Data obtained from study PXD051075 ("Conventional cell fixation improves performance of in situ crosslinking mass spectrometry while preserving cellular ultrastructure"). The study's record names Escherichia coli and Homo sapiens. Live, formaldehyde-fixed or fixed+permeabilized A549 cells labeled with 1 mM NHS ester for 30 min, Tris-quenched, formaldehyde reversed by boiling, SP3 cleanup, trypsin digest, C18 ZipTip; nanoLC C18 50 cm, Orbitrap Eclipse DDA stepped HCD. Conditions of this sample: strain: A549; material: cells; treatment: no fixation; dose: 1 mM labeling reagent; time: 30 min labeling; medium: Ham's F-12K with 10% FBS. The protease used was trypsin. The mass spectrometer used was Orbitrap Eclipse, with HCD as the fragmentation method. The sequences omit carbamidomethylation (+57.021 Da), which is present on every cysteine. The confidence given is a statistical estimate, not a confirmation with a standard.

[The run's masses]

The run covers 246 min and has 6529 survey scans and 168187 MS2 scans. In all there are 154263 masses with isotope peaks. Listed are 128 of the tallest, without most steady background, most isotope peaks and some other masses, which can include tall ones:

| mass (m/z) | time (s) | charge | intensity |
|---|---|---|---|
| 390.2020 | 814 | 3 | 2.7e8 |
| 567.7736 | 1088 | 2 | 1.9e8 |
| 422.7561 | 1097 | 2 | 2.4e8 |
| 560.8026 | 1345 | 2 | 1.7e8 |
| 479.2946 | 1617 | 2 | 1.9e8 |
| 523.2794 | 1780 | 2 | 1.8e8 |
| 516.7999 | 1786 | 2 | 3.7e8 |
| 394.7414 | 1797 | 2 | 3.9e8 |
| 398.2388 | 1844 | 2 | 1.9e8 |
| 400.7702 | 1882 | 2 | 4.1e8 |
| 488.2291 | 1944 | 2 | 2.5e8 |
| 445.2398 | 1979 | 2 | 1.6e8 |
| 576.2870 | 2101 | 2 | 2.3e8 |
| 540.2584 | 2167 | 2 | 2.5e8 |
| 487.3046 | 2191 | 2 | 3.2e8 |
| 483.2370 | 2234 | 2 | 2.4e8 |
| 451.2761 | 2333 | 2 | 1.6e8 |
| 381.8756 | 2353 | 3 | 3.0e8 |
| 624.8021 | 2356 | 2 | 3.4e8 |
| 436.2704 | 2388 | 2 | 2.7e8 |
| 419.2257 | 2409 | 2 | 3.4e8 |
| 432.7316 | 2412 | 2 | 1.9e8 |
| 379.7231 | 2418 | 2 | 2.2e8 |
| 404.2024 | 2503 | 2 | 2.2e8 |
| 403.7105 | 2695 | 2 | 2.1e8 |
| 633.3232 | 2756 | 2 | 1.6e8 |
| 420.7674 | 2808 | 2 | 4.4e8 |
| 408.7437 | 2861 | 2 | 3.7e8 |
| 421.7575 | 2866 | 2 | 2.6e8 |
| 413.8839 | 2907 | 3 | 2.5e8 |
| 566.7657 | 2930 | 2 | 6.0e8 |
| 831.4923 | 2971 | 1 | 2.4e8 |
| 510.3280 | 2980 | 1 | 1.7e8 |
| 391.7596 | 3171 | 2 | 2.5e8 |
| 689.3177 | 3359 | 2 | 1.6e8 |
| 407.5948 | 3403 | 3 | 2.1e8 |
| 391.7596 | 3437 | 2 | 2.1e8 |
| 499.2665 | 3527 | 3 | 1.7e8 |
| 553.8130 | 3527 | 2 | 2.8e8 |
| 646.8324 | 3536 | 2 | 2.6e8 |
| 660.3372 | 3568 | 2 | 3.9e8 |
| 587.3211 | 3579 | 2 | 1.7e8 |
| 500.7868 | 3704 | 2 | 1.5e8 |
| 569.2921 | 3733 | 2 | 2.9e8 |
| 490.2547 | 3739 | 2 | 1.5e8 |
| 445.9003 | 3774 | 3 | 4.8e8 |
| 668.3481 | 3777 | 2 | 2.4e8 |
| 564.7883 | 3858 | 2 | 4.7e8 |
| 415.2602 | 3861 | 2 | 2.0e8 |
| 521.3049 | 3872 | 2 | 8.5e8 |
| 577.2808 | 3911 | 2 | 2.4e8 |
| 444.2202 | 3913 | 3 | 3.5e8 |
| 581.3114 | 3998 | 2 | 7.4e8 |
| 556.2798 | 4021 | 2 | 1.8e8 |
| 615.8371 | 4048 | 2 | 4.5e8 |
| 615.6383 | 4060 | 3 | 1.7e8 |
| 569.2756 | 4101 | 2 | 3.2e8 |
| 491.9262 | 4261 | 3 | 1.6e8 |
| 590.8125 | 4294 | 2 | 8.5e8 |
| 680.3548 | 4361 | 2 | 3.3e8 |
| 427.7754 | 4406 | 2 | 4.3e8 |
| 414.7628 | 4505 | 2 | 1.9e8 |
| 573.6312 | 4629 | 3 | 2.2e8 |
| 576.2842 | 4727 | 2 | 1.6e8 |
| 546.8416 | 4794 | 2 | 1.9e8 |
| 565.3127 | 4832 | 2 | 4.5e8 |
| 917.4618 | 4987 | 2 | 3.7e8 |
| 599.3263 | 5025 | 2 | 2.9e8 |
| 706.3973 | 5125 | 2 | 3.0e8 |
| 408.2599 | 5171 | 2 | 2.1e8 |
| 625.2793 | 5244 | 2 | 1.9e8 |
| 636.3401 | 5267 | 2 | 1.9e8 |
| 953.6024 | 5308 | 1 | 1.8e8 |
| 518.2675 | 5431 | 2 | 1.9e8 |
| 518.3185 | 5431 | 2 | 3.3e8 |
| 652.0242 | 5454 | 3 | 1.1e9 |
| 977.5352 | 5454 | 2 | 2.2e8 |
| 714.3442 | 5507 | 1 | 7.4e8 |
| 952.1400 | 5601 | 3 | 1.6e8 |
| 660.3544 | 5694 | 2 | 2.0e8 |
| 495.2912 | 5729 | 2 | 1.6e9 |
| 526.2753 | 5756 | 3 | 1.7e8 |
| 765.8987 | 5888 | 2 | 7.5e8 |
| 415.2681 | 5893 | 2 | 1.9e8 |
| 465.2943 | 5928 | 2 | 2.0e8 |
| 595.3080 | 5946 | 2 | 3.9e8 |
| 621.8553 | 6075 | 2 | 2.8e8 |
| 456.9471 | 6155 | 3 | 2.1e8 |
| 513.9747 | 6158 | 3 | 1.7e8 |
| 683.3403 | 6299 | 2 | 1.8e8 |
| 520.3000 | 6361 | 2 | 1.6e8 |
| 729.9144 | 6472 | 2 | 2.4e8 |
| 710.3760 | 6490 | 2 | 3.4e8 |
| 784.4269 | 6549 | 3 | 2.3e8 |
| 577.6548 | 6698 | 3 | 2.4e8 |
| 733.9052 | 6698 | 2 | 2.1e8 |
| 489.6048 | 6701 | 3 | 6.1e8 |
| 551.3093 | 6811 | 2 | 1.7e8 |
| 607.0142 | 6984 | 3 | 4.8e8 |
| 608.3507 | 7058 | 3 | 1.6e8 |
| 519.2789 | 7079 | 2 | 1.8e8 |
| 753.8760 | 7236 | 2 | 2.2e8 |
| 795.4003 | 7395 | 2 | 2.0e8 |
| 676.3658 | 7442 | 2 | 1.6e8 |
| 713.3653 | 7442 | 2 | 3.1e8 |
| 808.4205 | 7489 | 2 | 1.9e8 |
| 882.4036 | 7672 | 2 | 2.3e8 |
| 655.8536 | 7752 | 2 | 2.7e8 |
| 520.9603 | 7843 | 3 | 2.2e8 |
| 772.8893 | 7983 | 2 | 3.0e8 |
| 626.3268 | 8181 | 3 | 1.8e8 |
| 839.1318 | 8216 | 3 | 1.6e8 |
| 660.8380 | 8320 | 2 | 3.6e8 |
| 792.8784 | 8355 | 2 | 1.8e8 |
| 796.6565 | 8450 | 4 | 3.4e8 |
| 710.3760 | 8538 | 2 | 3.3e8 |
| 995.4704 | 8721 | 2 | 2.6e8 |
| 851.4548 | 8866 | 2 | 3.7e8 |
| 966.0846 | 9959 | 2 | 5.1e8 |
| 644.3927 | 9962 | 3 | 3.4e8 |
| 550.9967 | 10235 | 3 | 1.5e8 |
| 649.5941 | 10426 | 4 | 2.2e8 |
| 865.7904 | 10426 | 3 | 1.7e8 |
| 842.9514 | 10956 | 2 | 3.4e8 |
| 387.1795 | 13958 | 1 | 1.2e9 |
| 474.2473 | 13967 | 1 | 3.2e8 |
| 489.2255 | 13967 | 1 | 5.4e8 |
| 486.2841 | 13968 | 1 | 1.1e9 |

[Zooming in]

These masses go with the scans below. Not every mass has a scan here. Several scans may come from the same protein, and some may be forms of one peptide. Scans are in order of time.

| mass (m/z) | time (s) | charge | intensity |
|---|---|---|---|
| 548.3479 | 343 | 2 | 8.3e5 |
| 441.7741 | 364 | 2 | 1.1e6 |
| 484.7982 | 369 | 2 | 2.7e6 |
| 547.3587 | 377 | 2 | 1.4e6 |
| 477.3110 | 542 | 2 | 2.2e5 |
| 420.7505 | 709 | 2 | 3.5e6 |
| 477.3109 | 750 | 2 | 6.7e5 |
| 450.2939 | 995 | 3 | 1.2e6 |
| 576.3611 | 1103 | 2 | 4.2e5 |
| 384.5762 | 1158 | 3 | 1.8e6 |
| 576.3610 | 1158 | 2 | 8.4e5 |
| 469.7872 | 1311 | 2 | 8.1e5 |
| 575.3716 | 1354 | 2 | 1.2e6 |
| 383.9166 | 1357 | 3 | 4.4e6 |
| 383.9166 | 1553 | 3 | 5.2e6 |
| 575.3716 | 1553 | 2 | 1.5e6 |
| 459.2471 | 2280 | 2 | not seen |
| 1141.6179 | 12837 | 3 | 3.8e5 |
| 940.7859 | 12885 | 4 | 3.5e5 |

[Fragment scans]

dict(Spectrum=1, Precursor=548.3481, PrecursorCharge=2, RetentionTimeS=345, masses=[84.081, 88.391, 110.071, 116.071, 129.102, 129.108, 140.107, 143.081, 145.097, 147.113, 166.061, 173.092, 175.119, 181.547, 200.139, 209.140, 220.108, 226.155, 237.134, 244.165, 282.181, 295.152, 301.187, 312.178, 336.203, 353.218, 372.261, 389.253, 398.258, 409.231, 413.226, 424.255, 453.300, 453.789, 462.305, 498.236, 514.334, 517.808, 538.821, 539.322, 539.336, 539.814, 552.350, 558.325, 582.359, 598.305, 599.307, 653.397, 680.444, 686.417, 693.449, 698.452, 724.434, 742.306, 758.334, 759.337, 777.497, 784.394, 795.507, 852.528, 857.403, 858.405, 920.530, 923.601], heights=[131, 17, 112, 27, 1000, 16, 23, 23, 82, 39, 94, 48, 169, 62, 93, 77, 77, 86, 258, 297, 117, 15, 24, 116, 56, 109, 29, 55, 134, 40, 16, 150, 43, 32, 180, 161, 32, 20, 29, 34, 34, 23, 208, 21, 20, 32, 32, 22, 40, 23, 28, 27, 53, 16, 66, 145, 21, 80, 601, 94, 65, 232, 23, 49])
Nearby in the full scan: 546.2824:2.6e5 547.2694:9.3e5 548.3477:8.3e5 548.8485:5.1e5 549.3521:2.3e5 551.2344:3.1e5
Proposed peptides:
- TAKPK[Propionyl]AAKPK: 0.90
Ions assigned: 129.10 (y1-H2O); 795.51 (y7); 244.17 (y2); 552.35 (PK[Propionyl]AAK internal); 462.31 (y8^2); 424.26 (PK[Propionyl]AA internal); 398.26 (y7^2); 84.08 (immonium K-NH3); 353.22 (PK[Propionyl]A internal); 852.53 (b8); 226.16 (y2-H2O); 145.10 (a2); 724.43 (b7); 923.60 (y8); 173.09 (b2); 147.11 (y1); 514.33 (y5); 453.79 (y8-NH3^2); 372.26 (y3); 698.45 (y6); 301.19 (b3); 653.40 (b6); 582.36 (b5)

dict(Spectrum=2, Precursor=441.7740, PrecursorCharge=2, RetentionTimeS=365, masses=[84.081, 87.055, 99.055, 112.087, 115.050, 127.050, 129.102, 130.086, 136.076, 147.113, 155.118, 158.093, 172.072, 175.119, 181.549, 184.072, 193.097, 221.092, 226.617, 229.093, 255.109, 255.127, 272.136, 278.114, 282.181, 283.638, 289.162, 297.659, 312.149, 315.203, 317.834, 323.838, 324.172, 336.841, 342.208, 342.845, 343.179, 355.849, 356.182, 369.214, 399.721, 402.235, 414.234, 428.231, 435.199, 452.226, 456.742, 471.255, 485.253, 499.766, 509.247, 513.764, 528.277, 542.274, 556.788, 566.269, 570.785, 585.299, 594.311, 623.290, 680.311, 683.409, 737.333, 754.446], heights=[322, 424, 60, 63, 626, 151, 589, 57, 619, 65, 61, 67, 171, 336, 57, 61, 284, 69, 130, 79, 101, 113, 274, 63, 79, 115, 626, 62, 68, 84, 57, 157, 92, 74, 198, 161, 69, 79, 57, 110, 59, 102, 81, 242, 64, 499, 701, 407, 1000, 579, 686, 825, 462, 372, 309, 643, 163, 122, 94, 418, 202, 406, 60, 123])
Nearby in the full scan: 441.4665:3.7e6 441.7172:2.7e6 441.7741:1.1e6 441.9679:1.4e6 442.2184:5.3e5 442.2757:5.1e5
Proposed peptides:
- KAPK[Propionyl]SPAK: 0.40
Ions assigned: 129.10 (y1-H2O); 683.41 (y6); 84.08 (immonium K-NH3); 342.21 (y6^2); 754.45 (y7); 369.21 (y7-NH3^2); 402.24 (y4); 315.20 (y3); 147.11 (y1); 130.09 (y1-NH3)

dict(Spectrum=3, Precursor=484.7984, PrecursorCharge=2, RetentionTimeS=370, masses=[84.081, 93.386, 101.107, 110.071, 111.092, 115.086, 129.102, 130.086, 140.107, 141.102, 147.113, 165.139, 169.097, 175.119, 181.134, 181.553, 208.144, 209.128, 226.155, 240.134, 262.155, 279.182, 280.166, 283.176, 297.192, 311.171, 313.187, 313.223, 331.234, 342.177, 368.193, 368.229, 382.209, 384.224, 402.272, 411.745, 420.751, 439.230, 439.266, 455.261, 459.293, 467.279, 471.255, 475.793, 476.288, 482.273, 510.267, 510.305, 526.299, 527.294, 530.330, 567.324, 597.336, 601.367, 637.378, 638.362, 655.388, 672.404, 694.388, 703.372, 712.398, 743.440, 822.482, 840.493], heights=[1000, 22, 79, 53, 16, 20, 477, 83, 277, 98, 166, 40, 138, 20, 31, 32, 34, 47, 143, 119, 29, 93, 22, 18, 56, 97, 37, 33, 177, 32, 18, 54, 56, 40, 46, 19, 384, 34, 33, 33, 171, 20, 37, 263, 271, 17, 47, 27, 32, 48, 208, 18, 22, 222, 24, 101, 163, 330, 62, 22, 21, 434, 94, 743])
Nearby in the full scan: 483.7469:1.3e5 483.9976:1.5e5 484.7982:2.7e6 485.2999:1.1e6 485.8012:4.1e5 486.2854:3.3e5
Proposed peptides:
- KPAAAAGAK[Propionyl]K: 0.90
Ions assigned: 84.08 (immonium K-NH3); 840.49 (y9); 129.10 (y1-H2O); 743.44 (y8); 420.75 (y9^2); 672.40 (y7); 476.29 (precursor-NH3^2); 475.79 (precursor-H2O^2); 601.37 (y6); 530.33 (y5); 331.23 (y2); 459.29 (y4); 147.11 (y1); 226.16 (b2); 169.10 (PA internal); 240.13 (PAA internal); 638.36 (b8); 141.10 (PA-CO internal); 311.17 (b8-NH3^2); 822.48 (b9); 279.18 (b3-H2O); 130.09 (y1-NH3); 101.11 (a1); 382.21 (PAAAA internal); 297.19 (b3); 368.23 (b4); 209.13 (b2-NH3); 402.27 (y3); 384.22 (AGAK[Propionyl] internal); 313.19 (GAK[Propionyl] internal); 208.14 (b2-H2O); 439.23 (PAAAAG internal); 313.22 (y2-H2O); 439.27 (b5); 510.31 (b6); 280.17 (b3-NH3); 411.75 (b9^2); 567.32 (b7)

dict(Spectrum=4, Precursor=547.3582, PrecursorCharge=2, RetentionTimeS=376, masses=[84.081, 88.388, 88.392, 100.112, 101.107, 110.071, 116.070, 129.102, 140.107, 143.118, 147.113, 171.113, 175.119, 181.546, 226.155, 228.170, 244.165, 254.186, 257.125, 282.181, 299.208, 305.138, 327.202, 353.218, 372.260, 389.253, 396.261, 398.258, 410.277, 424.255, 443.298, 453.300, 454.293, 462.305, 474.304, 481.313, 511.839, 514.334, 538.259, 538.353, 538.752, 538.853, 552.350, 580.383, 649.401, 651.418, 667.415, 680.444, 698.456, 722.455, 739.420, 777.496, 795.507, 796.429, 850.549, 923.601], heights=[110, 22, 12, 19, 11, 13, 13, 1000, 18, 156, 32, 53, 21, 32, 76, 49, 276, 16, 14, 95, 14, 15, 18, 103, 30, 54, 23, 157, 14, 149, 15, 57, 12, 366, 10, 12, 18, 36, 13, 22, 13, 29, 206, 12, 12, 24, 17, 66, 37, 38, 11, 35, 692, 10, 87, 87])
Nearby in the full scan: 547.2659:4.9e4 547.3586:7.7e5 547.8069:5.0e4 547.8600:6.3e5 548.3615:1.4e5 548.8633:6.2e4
Proposed peptides:
- AVKPK[Propionyl]AAKPK: 0.90
Ions assigned: 129.10 (y1-H2O); 795.51 (y7); 462.31 (y8^2); 244.17 (y2); 552.35 (PK[Propionyl]AAK internal); 398.26 (y7^2); 143.12 (a2); 424.26 (PK[Propionyl]AA internal); 84.08 (immonium K-NH3); 353.22 (b7-NH3^2); 282.18 (b3-NH3); 923.60 (y8); 850.55 (b8); 226.16 (y2-H2O); 171.11 (b2); 228.17 (VK internal); 722.46 (b7); 698.46 (y6); 514.33 (y5); 147.11 (y1); 372.26 (y3); 538.85 (precursor-H2O^2 M+1); 651.42 (b6); 396.26 (b4); 538.35 (precursor-H2O^2); 327.20 (K[Propionyl]AA internal); 511.84 (y9^2); 443.30 (y4); 410.28 (KPK[Propionyl] internal); 299.21 (b3); 481.31 (KPK[Propionyl]A internal); 580.38 (b5); 649.40 (PK[Propionyl]AAKP internal); 101.11 (immonium K); 474.30 (b9^2)

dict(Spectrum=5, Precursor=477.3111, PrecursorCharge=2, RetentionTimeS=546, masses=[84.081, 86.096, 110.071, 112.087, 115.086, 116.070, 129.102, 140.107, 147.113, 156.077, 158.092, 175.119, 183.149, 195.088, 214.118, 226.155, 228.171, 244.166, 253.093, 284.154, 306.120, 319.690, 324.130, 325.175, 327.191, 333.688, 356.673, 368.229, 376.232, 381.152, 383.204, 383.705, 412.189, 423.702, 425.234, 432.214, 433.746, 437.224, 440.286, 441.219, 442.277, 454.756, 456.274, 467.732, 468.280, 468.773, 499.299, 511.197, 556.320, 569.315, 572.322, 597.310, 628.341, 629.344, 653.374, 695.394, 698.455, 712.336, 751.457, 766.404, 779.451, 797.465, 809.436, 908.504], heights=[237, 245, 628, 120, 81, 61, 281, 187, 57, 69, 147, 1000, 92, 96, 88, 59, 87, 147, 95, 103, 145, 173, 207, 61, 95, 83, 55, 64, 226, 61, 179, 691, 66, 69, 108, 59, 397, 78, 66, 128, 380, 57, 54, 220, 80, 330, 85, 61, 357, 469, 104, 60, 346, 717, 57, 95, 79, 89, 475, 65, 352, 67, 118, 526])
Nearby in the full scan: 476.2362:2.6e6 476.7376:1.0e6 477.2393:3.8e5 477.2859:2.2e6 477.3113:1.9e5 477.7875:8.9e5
Proposed peptides:
- K[Propionyl]AK[Propionyl]AAKPK: 0.30
- K[Propionyl]AKAAK[Propionyl]PK: 0.05
The doubt is over which residue is modified.
Ions assigned, taking the likeliest candidate: 129.10 (y1-H2O); 84.08 (immonium K-NH3); 244.17 (y2); 228.17 (a2); 698.46 (y6); 440.29 (b3); 226.16 (y2-H2O); 147.11 (y1)

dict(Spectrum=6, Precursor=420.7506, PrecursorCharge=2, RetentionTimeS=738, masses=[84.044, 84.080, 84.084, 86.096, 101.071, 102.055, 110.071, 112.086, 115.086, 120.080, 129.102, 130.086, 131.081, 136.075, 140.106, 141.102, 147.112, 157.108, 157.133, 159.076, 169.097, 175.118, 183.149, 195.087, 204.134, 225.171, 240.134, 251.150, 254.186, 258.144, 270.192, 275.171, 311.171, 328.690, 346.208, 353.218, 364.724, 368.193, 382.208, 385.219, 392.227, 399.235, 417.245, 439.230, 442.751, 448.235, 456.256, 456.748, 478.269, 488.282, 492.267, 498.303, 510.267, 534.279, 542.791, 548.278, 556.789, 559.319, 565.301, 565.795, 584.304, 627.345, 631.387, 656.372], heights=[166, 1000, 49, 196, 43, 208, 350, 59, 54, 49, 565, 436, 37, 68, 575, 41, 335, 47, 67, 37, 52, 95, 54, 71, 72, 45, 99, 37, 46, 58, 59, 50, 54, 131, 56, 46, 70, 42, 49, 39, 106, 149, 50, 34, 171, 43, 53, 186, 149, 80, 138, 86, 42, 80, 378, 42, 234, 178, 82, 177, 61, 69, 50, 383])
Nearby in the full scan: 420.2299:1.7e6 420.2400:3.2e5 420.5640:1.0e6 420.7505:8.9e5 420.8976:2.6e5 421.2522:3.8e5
Proposed peptides:
- K[Propionyl]PAAAAGAK: 0.65
- [Propionyl]-KPAAAAGAK: 0.25
The doubt is over which residue is modified.
Ions assigned, taking the likeliest candidate: 84.08 (immonium K-NH3); 129.10 (y1-H2O); 130.09 (y1-NH3); 656.37 (y8); 147.11 (y1); 559.32 (y7); 478.27 (b5-NH3); 328.69 (y8^2); 240.13 (PAA internal); 488.28 (y6); 157.13 (a1); 258.14 (y3-NH3); 346.21 (y4); 311.17 (PAAA internal); 417.25 (y5); 275.17 (y3); 382.21 (PAAAA internal); 353.22 (b3); 254.19 (a2); 439.23 (PAAAAG internal)

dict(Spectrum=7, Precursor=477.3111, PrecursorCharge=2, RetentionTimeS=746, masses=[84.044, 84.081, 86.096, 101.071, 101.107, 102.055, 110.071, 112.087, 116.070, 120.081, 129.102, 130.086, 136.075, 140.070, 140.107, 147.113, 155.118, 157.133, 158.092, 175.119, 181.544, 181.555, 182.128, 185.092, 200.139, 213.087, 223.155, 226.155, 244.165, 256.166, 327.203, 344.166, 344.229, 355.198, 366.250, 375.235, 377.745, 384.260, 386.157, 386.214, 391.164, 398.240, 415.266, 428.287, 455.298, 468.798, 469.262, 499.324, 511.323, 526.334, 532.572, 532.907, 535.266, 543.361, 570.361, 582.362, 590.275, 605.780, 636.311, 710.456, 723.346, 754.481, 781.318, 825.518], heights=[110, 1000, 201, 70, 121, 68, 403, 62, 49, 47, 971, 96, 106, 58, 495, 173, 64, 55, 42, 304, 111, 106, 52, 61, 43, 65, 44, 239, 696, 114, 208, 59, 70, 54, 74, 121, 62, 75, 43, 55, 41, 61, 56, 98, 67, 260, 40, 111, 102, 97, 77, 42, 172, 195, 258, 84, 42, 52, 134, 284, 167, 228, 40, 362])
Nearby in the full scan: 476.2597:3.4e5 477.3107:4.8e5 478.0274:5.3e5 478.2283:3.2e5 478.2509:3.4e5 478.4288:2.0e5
Proposed peptides:
- KAK[Propionyl]AAK[Propionyl]PK: 0.90
Ions assigned: 84.08 (immonium K-NH3); 129.10 (y1-H2O); 244.17 (y2); 825.52 (y7); 710.46 (b6); 468.80 (precursor-NH3^2); 570.36 (y5); 226.16 (y2-H2O); 754.48 (y6); 327.20 (AK[Propionyl]A internal); 147.11 (y1); 101.11 (a1); 499.32 (y4); 511.32 (K[Propionyl]AAK[Propionyl] internal); 428.29 (y3); 526.33 (b5); 130.09 (y1-NH3); 384.26 (b3); 366.25 (b3-H2O); 455.30 (b4); 377.75 (y6^2); 398.24 (AK[Propionyl]AA internal); 182.13 (b2-H2O); 200.14 (b2)

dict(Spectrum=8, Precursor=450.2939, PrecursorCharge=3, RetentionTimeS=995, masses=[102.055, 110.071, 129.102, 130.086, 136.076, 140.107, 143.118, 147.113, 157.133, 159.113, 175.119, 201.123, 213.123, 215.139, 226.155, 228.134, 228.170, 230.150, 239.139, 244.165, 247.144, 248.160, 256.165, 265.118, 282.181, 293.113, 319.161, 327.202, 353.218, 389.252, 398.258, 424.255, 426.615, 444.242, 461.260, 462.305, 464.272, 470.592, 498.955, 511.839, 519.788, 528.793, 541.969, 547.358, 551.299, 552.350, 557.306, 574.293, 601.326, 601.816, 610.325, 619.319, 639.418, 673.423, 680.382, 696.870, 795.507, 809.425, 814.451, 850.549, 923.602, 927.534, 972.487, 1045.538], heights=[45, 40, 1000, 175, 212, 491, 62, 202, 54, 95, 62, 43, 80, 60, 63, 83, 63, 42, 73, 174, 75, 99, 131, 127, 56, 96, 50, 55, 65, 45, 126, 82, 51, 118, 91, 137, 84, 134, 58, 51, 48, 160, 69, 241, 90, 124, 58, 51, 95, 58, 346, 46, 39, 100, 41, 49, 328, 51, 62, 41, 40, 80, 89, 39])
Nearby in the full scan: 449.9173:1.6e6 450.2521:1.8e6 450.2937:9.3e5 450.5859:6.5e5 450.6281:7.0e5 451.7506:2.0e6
Compared with scan 4, this peptide measures about 255.16 Da heavier. The peaks in common include that scan's y1, y2, y7, y7^2, y8, y8^2 and y9^2.
Proposed peptides:
- AK[Propionyl]AVKPKAAK[Propionyl]PK: 0.80
- AK[Propionyl]AVKPK[Propionyl]AAKPK: 0.10
The doubt is over which residue is modified.
Ions assigned, taking the likeliest candidate: 129.10 (y1-H2O); 795.51 (y7); 547.36 (y10^2); 147.11 (y1); 130.09 (y1-NH3); 244.17 (y2); 462.31 (y8^2); 256.17 (b2); 398.26 (y7^2); 552.35 (PKAAK[Propionyl] internal); 424.26 (AAK[Propionyl]P internal); 239.14 (b2-NH3); 353.22 (AK[Propionyl]P internal); 226.16 (y2-H2O); 228.17 (a2); 327.20 (b3); 511.84 (y9^2); 426.62 (y11^3); 850.55 (b8); 923.60 (y8); 639.42 (y11^2)

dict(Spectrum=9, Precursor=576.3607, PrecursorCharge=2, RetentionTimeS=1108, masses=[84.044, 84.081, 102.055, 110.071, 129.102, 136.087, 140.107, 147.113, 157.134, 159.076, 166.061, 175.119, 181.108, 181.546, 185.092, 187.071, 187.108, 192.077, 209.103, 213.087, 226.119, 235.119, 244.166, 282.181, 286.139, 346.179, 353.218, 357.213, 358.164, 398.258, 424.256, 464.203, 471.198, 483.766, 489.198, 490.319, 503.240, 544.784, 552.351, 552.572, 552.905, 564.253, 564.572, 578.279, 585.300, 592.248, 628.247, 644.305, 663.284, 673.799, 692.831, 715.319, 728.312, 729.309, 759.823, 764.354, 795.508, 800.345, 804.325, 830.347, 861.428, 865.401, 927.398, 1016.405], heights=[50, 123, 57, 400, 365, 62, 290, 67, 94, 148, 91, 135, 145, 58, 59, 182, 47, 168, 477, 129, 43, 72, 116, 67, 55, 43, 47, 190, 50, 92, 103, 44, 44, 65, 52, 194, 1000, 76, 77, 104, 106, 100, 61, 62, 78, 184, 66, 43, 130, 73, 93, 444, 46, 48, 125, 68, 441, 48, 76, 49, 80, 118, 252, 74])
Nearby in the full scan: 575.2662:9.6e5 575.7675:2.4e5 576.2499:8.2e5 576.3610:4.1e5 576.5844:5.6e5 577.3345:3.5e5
Proposed peptides:
- TAK[Propionyl]PK[Propionyl]AAKPK: 0.30
- TAK[Propionyl]PKAAK[Propionyl]PK: 0.10
The doubt is over which residue is modified.
Ions assigned, taking the likeliest candidate: 795.51 (y7); 129.10 (y1-H2O); 490.32 (y8^2); 357.21 (b3); 84.08 (immonium K-NH3); 244.17 (y2); 398.26 (y7^2); 147.11 (y1)

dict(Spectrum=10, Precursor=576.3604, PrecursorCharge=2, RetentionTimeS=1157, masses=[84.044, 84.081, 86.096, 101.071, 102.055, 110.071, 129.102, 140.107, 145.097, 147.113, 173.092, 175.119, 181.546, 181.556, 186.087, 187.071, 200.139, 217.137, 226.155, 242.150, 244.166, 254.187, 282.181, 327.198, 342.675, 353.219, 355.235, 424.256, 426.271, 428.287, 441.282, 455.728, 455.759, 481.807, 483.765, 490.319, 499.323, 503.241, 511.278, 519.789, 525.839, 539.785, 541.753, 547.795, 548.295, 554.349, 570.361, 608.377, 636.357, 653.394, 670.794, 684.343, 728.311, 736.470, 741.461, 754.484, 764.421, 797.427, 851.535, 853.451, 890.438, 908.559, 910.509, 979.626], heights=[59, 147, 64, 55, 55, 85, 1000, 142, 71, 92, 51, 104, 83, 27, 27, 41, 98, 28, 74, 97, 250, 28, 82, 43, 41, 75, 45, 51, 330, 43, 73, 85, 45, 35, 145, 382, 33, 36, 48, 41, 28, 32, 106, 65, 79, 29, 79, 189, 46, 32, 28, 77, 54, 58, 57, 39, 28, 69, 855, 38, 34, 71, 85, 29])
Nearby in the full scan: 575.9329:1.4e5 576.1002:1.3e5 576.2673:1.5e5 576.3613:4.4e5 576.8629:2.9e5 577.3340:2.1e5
Relative to scan 1, this peptide measures about 56.02 Da heavier. The peaks in common include scan 1's b2, b6, y1 and y2. Shifted by that mass: that scan's b8 to 908.56, y3 to 428.29, y5 to 570.36, y6 to 754.48, y7 to 851.54.
Proposed peptides:
- TAKPK[Propionyl]AAK[Propionyl]PK: 0.90
Ions assigned: 129.10 (y1-H2O); 851.54 (y7); 490.32 (y8^2); 426.27 (y7^2); 244.17 (y2); 608.38 (PK[Propionyl]AAK[Propionyl] internal); 84.08 (immonium K-NH3); 147.11 (y1); 570.36 (y5); 353.22 (PK[Propionyl]A internal); 226.16 (y2-H2O); 908.56 (b8); 145.10 (a2); 173.09 (b2); 424.26 (PK[Propionyl]AA internal); 428.29 (y3); 754.48 (y6); 481.81 (y8-NH3^2); 499.32 (y4); 653.39 (b6); 979.63 (y8); 525.84 (y9^2)

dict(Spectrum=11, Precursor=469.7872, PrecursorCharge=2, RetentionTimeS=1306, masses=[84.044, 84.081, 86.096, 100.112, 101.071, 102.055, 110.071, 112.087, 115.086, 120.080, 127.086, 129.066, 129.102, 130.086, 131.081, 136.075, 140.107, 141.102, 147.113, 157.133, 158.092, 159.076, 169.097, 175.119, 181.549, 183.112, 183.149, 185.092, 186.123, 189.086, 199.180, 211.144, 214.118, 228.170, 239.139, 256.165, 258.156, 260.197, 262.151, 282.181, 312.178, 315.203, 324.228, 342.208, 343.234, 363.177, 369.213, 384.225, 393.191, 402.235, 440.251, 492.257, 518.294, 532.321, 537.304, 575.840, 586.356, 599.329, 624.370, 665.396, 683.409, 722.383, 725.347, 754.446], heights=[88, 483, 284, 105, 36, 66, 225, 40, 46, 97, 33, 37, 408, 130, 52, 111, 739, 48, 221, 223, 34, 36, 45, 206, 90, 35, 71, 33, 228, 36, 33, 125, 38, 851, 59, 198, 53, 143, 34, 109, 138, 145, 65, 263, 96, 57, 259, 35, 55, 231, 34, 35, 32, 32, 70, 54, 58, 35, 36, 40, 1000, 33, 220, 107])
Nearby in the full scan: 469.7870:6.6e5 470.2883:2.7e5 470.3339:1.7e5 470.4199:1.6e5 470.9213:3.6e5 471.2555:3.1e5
Proposed peptides:
- K[Propionyl]APK[Propionyl]SPAK: 0.90
Ions assigned: 683.41 (y6); 228.17 (a2); 84.08 (immonium K-NH3); 129.10 (y1-H2O); 342.21 (y6^2); 369.21 (y7-NH3^2); 402.24 (y4); 157.13 (a1); 147.11 (y1); 256.17 (b2); 315.20 (y3); 130.09 (y1-NH3); 282.18 (PK[Propionyl] internal); 754.45 (y7); 537.30 (PK[Propionyl]SPA internal); 239.14 (b2-NH3); 586.36 (y5); 141.10 (AP-CO internal); 169.10 (AP internal); 665.40 (y6-H2O); 624.37 (b5); 384.23 (y4-H2O); 440.25 (APK[Propionyl]S internal); 185.09 (SP internal)

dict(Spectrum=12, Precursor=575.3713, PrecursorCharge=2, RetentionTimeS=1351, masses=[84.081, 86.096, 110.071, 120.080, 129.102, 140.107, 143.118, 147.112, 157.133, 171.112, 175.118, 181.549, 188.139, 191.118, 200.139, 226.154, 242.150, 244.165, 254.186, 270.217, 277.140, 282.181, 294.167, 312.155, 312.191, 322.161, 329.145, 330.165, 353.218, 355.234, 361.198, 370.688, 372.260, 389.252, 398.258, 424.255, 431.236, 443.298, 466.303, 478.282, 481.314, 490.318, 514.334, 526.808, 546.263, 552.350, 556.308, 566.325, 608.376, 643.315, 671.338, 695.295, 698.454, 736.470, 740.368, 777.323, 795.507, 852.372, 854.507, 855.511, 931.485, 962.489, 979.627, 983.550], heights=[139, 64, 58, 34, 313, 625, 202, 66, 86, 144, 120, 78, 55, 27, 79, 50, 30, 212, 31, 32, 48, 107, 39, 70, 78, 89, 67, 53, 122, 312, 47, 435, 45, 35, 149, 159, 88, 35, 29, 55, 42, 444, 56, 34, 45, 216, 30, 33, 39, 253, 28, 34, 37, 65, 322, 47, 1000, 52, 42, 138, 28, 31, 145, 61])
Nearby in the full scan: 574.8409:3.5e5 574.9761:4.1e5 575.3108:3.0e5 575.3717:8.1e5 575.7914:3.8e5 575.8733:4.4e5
Compared with scan 4, this peptide measures about 56.03 Da heavier. Recurring here: that scan's y1, y2, y3, y4, y5, y6, y7 and y7^2. Shifted by that mass, divided by the ion's charge: scan 4's b3 to 355.23, y8 to 979.63, y8^2 to 490.32.
Proposed peptides:
- AVK[Propionyl]PK[Propionyl]AAKPK: 0.90
Ions assigned: 795.51 (y7); 490.32 (y8^2); 129.10 (y1-H2O); 355.23 (b3); 552.35 (PK[Propionyl]AAK internal); 244.17 (y2); 143.12 (a2); 424.26 (PK[Propionyl]AA internal); 398.26 (y7^2); 979.63 (y8); 171.11 (b2); 84.08 (immonium K-NH3); 353.22 (PK[Propionyl]A internal); 147.11 (y1); 514.33 (y5); 226.15 (y2-H2O); 372.26 (y3); 698.45 (y6); 443.30 (y4); 466.30 (K[Propionyl]PK[Propionyl] internal)

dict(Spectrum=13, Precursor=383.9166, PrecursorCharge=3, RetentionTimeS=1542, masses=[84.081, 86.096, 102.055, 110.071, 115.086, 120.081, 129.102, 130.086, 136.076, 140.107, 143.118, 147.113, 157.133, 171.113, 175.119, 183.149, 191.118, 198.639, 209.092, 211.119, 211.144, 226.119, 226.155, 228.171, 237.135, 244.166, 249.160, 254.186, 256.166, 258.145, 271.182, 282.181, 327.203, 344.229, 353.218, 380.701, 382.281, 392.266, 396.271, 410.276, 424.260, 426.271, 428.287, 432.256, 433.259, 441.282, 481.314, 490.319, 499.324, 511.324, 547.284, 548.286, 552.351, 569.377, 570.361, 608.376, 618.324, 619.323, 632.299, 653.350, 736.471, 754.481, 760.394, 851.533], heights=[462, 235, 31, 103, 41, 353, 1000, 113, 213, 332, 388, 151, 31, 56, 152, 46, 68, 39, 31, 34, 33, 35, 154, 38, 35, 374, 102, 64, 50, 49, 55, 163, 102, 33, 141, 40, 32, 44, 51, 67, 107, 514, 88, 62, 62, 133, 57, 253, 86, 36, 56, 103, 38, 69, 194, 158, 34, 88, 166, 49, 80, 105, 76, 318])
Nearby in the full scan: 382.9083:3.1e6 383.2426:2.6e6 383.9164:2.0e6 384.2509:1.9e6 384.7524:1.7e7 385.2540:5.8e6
Same neutral mass as scan 12, at another charge, but 3 min later. A modification may sit on another residue here, which would move the fragments between the two sites. The peaks in common include scan 12's b2, y1, y2 and y8^2.
Proposed peptides:
- AVKPK[Propionyl]AAK[Propionyl]PK: 0.90
Ions assigned: 129.10 (y1-H2O); 426.27 (y7^2); 84.08 (immonium K-NH3); 143.12 (a2); 244.17 (y2); 851.53 (y7); 490.32 (y8^2); 570.36 (y5); 282.18 (b3-NH3); 608.38 (PK[Propionyl]AAK[Propionyl] internal); 226.16 (y2-H2O); 147.11 (y1); 353.22 (b7-NH3^2); 130.09 (y1-NH3); 754.48 (y6); 327.20 (K[Propionyl]AA internal); 428.29 (y3); 499.32 (y4); 410.28 (y3-H2O); 481.31 (y4-H2O); 171.11 (b2); 511.32 (K[Propionyl]AAK[Propionyl] internal)

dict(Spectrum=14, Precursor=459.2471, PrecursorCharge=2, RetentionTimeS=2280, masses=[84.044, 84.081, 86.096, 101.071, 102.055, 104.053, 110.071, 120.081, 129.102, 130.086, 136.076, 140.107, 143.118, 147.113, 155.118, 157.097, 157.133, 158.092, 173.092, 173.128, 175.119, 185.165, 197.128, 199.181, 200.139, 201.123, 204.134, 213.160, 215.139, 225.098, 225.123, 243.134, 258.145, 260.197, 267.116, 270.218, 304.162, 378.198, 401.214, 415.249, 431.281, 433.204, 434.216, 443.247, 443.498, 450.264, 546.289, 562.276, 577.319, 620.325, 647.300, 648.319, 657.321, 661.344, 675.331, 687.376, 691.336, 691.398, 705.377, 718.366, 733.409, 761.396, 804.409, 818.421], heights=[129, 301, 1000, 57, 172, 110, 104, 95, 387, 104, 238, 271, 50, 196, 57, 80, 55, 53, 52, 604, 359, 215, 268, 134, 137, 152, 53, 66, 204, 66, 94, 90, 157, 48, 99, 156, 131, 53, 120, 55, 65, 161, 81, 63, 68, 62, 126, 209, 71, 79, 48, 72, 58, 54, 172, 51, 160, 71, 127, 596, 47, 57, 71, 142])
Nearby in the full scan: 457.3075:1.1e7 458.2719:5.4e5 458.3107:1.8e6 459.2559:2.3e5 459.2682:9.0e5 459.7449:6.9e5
Proposed peptides:
- VGGSMLTPR: 0.90
Ions assigned: 86.10 (immonium L/I); 129.10 (a2); 175.12 (y1); 818.42 (y8); 104.05 (immonium M); 157.10 (b2); 761.40 (y7); 158.09 (y1-NH3)
Apparently also in the isolation window: SLGVQVCR [z=2] - 201.12 (b2); 258.15 (b3); 434.22 (y3); 562.28 (y4); 661.34 (y5); 718.37 (y6)

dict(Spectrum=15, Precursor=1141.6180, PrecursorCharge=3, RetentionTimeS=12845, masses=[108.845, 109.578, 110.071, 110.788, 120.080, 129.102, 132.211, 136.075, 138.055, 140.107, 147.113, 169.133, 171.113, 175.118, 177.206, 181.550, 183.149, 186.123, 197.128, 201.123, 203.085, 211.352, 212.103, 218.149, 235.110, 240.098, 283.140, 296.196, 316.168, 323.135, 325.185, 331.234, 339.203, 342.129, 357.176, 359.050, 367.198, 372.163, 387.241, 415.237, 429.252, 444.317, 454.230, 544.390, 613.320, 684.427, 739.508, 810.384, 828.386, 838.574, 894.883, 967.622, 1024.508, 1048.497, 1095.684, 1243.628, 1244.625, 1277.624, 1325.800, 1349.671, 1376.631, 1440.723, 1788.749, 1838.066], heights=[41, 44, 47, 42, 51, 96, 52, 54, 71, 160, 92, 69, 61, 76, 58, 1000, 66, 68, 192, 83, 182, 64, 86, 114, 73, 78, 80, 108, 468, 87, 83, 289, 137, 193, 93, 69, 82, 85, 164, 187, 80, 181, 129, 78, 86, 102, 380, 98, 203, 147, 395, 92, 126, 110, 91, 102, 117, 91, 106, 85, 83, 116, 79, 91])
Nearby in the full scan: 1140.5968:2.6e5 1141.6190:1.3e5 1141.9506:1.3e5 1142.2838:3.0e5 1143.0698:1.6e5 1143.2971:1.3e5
Proposed peptides:
- MALVPGK[Propionyl]DCLTPVMAVNMLTQQEVPVVILAK at M+1: 0.40
Ions assigned: 316.17 (b3); 739.51 (y7); 331.23 (y3); 415.24 (b4); 203.09 (b2); 444.32 (y4); 387.24 (a4); 838.57 (y8); 339.20 (PGK[Propionyl] internal); 454.23 (PGK[Propionyl]D internal); 218.15 (y2); 296.20 (VPV internal); 129.10 (y1-H2O); 357.18 (GK[Propionyl]D internal); 147.11 (y1); 967.62 (y9); 1095.68 (y10); 201.12 (y2-NH3); 109.58 (y2^2)

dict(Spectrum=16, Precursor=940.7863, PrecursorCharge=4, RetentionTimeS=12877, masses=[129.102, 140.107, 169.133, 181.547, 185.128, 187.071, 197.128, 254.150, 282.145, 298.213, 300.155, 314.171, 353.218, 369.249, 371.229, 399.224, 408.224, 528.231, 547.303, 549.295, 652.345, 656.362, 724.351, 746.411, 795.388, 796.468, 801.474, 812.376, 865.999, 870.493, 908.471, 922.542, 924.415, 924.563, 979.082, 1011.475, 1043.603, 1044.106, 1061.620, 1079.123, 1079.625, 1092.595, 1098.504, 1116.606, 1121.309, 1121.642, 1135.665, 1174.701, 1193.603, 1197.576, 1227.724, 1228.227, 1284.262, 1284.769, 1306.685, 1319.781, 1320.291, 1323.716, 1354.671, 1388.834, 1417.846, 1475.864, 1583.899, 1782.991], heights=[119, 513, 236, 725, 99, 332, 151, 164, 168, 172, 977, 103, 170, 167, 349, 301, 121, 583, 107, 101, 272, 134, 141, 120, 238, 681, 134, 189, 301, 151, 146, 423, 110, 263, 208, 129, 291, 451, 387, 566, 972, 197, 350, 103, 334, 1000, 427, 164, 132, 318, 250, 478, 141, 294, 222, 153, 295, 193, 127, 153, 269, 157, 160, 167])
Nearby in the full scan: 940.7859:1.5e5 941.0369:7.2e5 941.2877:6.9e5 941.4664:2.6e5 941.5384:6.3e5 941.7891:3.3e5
Proposed peptides:
- EGLVPVSEDPVAIK[Propionyl]IAELLENVTLIHKPVSLQPR: 0.90
Ions assigned: 1121.64 (y30^3 M+1); 300.16 (b3); 1079.63 (y19^2 M+1); 796.47 (y7); 528.23 (PVSED internal); 1079.12 (y19^2); 1228.23 (y21^2 M+1); 1044.11 (y18^2 M+1); 1135.67 (y20^2); 922.54 (y16^2); 1061.62 (y9); 371.23 (a4); 1121.31 (y30^3); 187.07 (b2); 399.22 (b4); 866.00 (y15^2); 1320.29 (y23^2 M+1); 1284.77 (y22^2 M+1); 1043.60 (y18^2); 1417.85 (y25^2); 924.56 (y8); 1227.72 (y21^2); 169.13 (VP-CO internal); 1306.69 (b13); 979.08 (y17^2); 298.21 (IK[Propionyl] internal); 282.15 (b3-H2O); 369.25 (AIK[Propionyl] internal); 1174.70 (y10); 1388.83 (y12); 1319.78 (y23^2); 197.13 (VP internal); 1284.26 (y22^2); 801.47 (y14^2); 1193.60 (b12); 314.17 (IAE internal); 185.13 (AI internal)

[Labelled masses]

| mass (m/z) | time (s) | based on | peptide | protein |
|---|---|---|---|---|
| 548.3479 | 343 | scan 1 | TAKPK[Propionyl]AAKPK | H1-4 |
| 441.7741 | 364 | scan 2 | KAPK[Propionyl]SPAK (only a guess) | H1-4, if the peptide is right |
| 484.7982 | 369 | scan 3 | KPAAAAGAK[Propionyl]K | H1-4 |
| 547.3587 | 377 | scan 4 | AVKPK[Propionyl]AAKPK | H1-4 (or a close relative) |
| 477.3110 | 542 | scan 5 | K[Propionyl]AK[Propionyl]AAKPK (only a guess) | H1-4, if the peptide is right |
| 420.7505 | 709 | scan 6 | K[Propionyl]PAAAAGAK (site uncertain) | H1-4 |
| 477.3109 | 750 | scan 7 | KAK[Propionyl]AAK[Propionyl]PK | H1-4 |
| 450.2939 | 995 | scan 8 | AK[Propionyl]AVKPKAAK[Propionyl]PK (site uncertain) | H1-4 (or a close relative) |
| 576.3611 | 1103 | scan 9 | TAK[Propionyl]PK[Propionyl]AAKPK (only a guess) | H1-4, if the peptide is right |
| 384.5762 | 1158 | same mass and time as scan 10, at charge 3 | TAKPK[Propionyl]AAK[Propionyl]PK | H1-4 |
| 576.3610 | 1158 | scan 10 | TAKPK[Propionyl]AAK[Propionyl]PK | H1-4 |
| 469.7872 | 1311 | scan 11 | K[Propionyl]APK[Propionyl]SPAK | H1-4 |
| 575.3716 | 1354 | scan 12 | AVK[Propionyl]PK[Propionyl]AAKPK | H1-4 (or a close relative) |
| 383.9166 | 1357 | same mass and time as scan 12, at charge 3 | AVK[Propionyl]PK[Propionyl]AAKPK | H1-4 (or a close relative) |
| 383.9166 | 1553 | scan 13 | AVKPK[Propionyl]AAK[Propionyl]PK | H1-4 (or a close relative) |
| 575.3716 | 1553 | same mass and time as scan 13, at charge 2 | AVKPK[Propionyl]AAK[Propionyl]PK | H1-4 (or a close relative) |
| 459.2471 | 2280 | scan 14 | VGGSMLTPR | PTPRF |
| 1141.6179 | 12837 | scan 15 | MALVPGK[Propionyl]DCLTPVMAVNMLTQQEVPVVILAK at M+1 (only a guess) | LARS2, if the peptide is right |
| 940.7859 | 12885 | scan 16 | EGLVPVSEDPVAIK[Propionyl]IAELLENVTLIHKPVSLQPR | USP10 |

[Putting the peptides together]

- Scans 1, 3, 4, 6, 7, 8, 10, 11, 12 and 13: 7 peptides of Histone H1.4 (H1-4, P10412). These scans cover residues 160-169 and 175-212 of its 219 residues. 2 of the peptides could also come from a close relative. Scans 2, 5 and 9 may belong here too.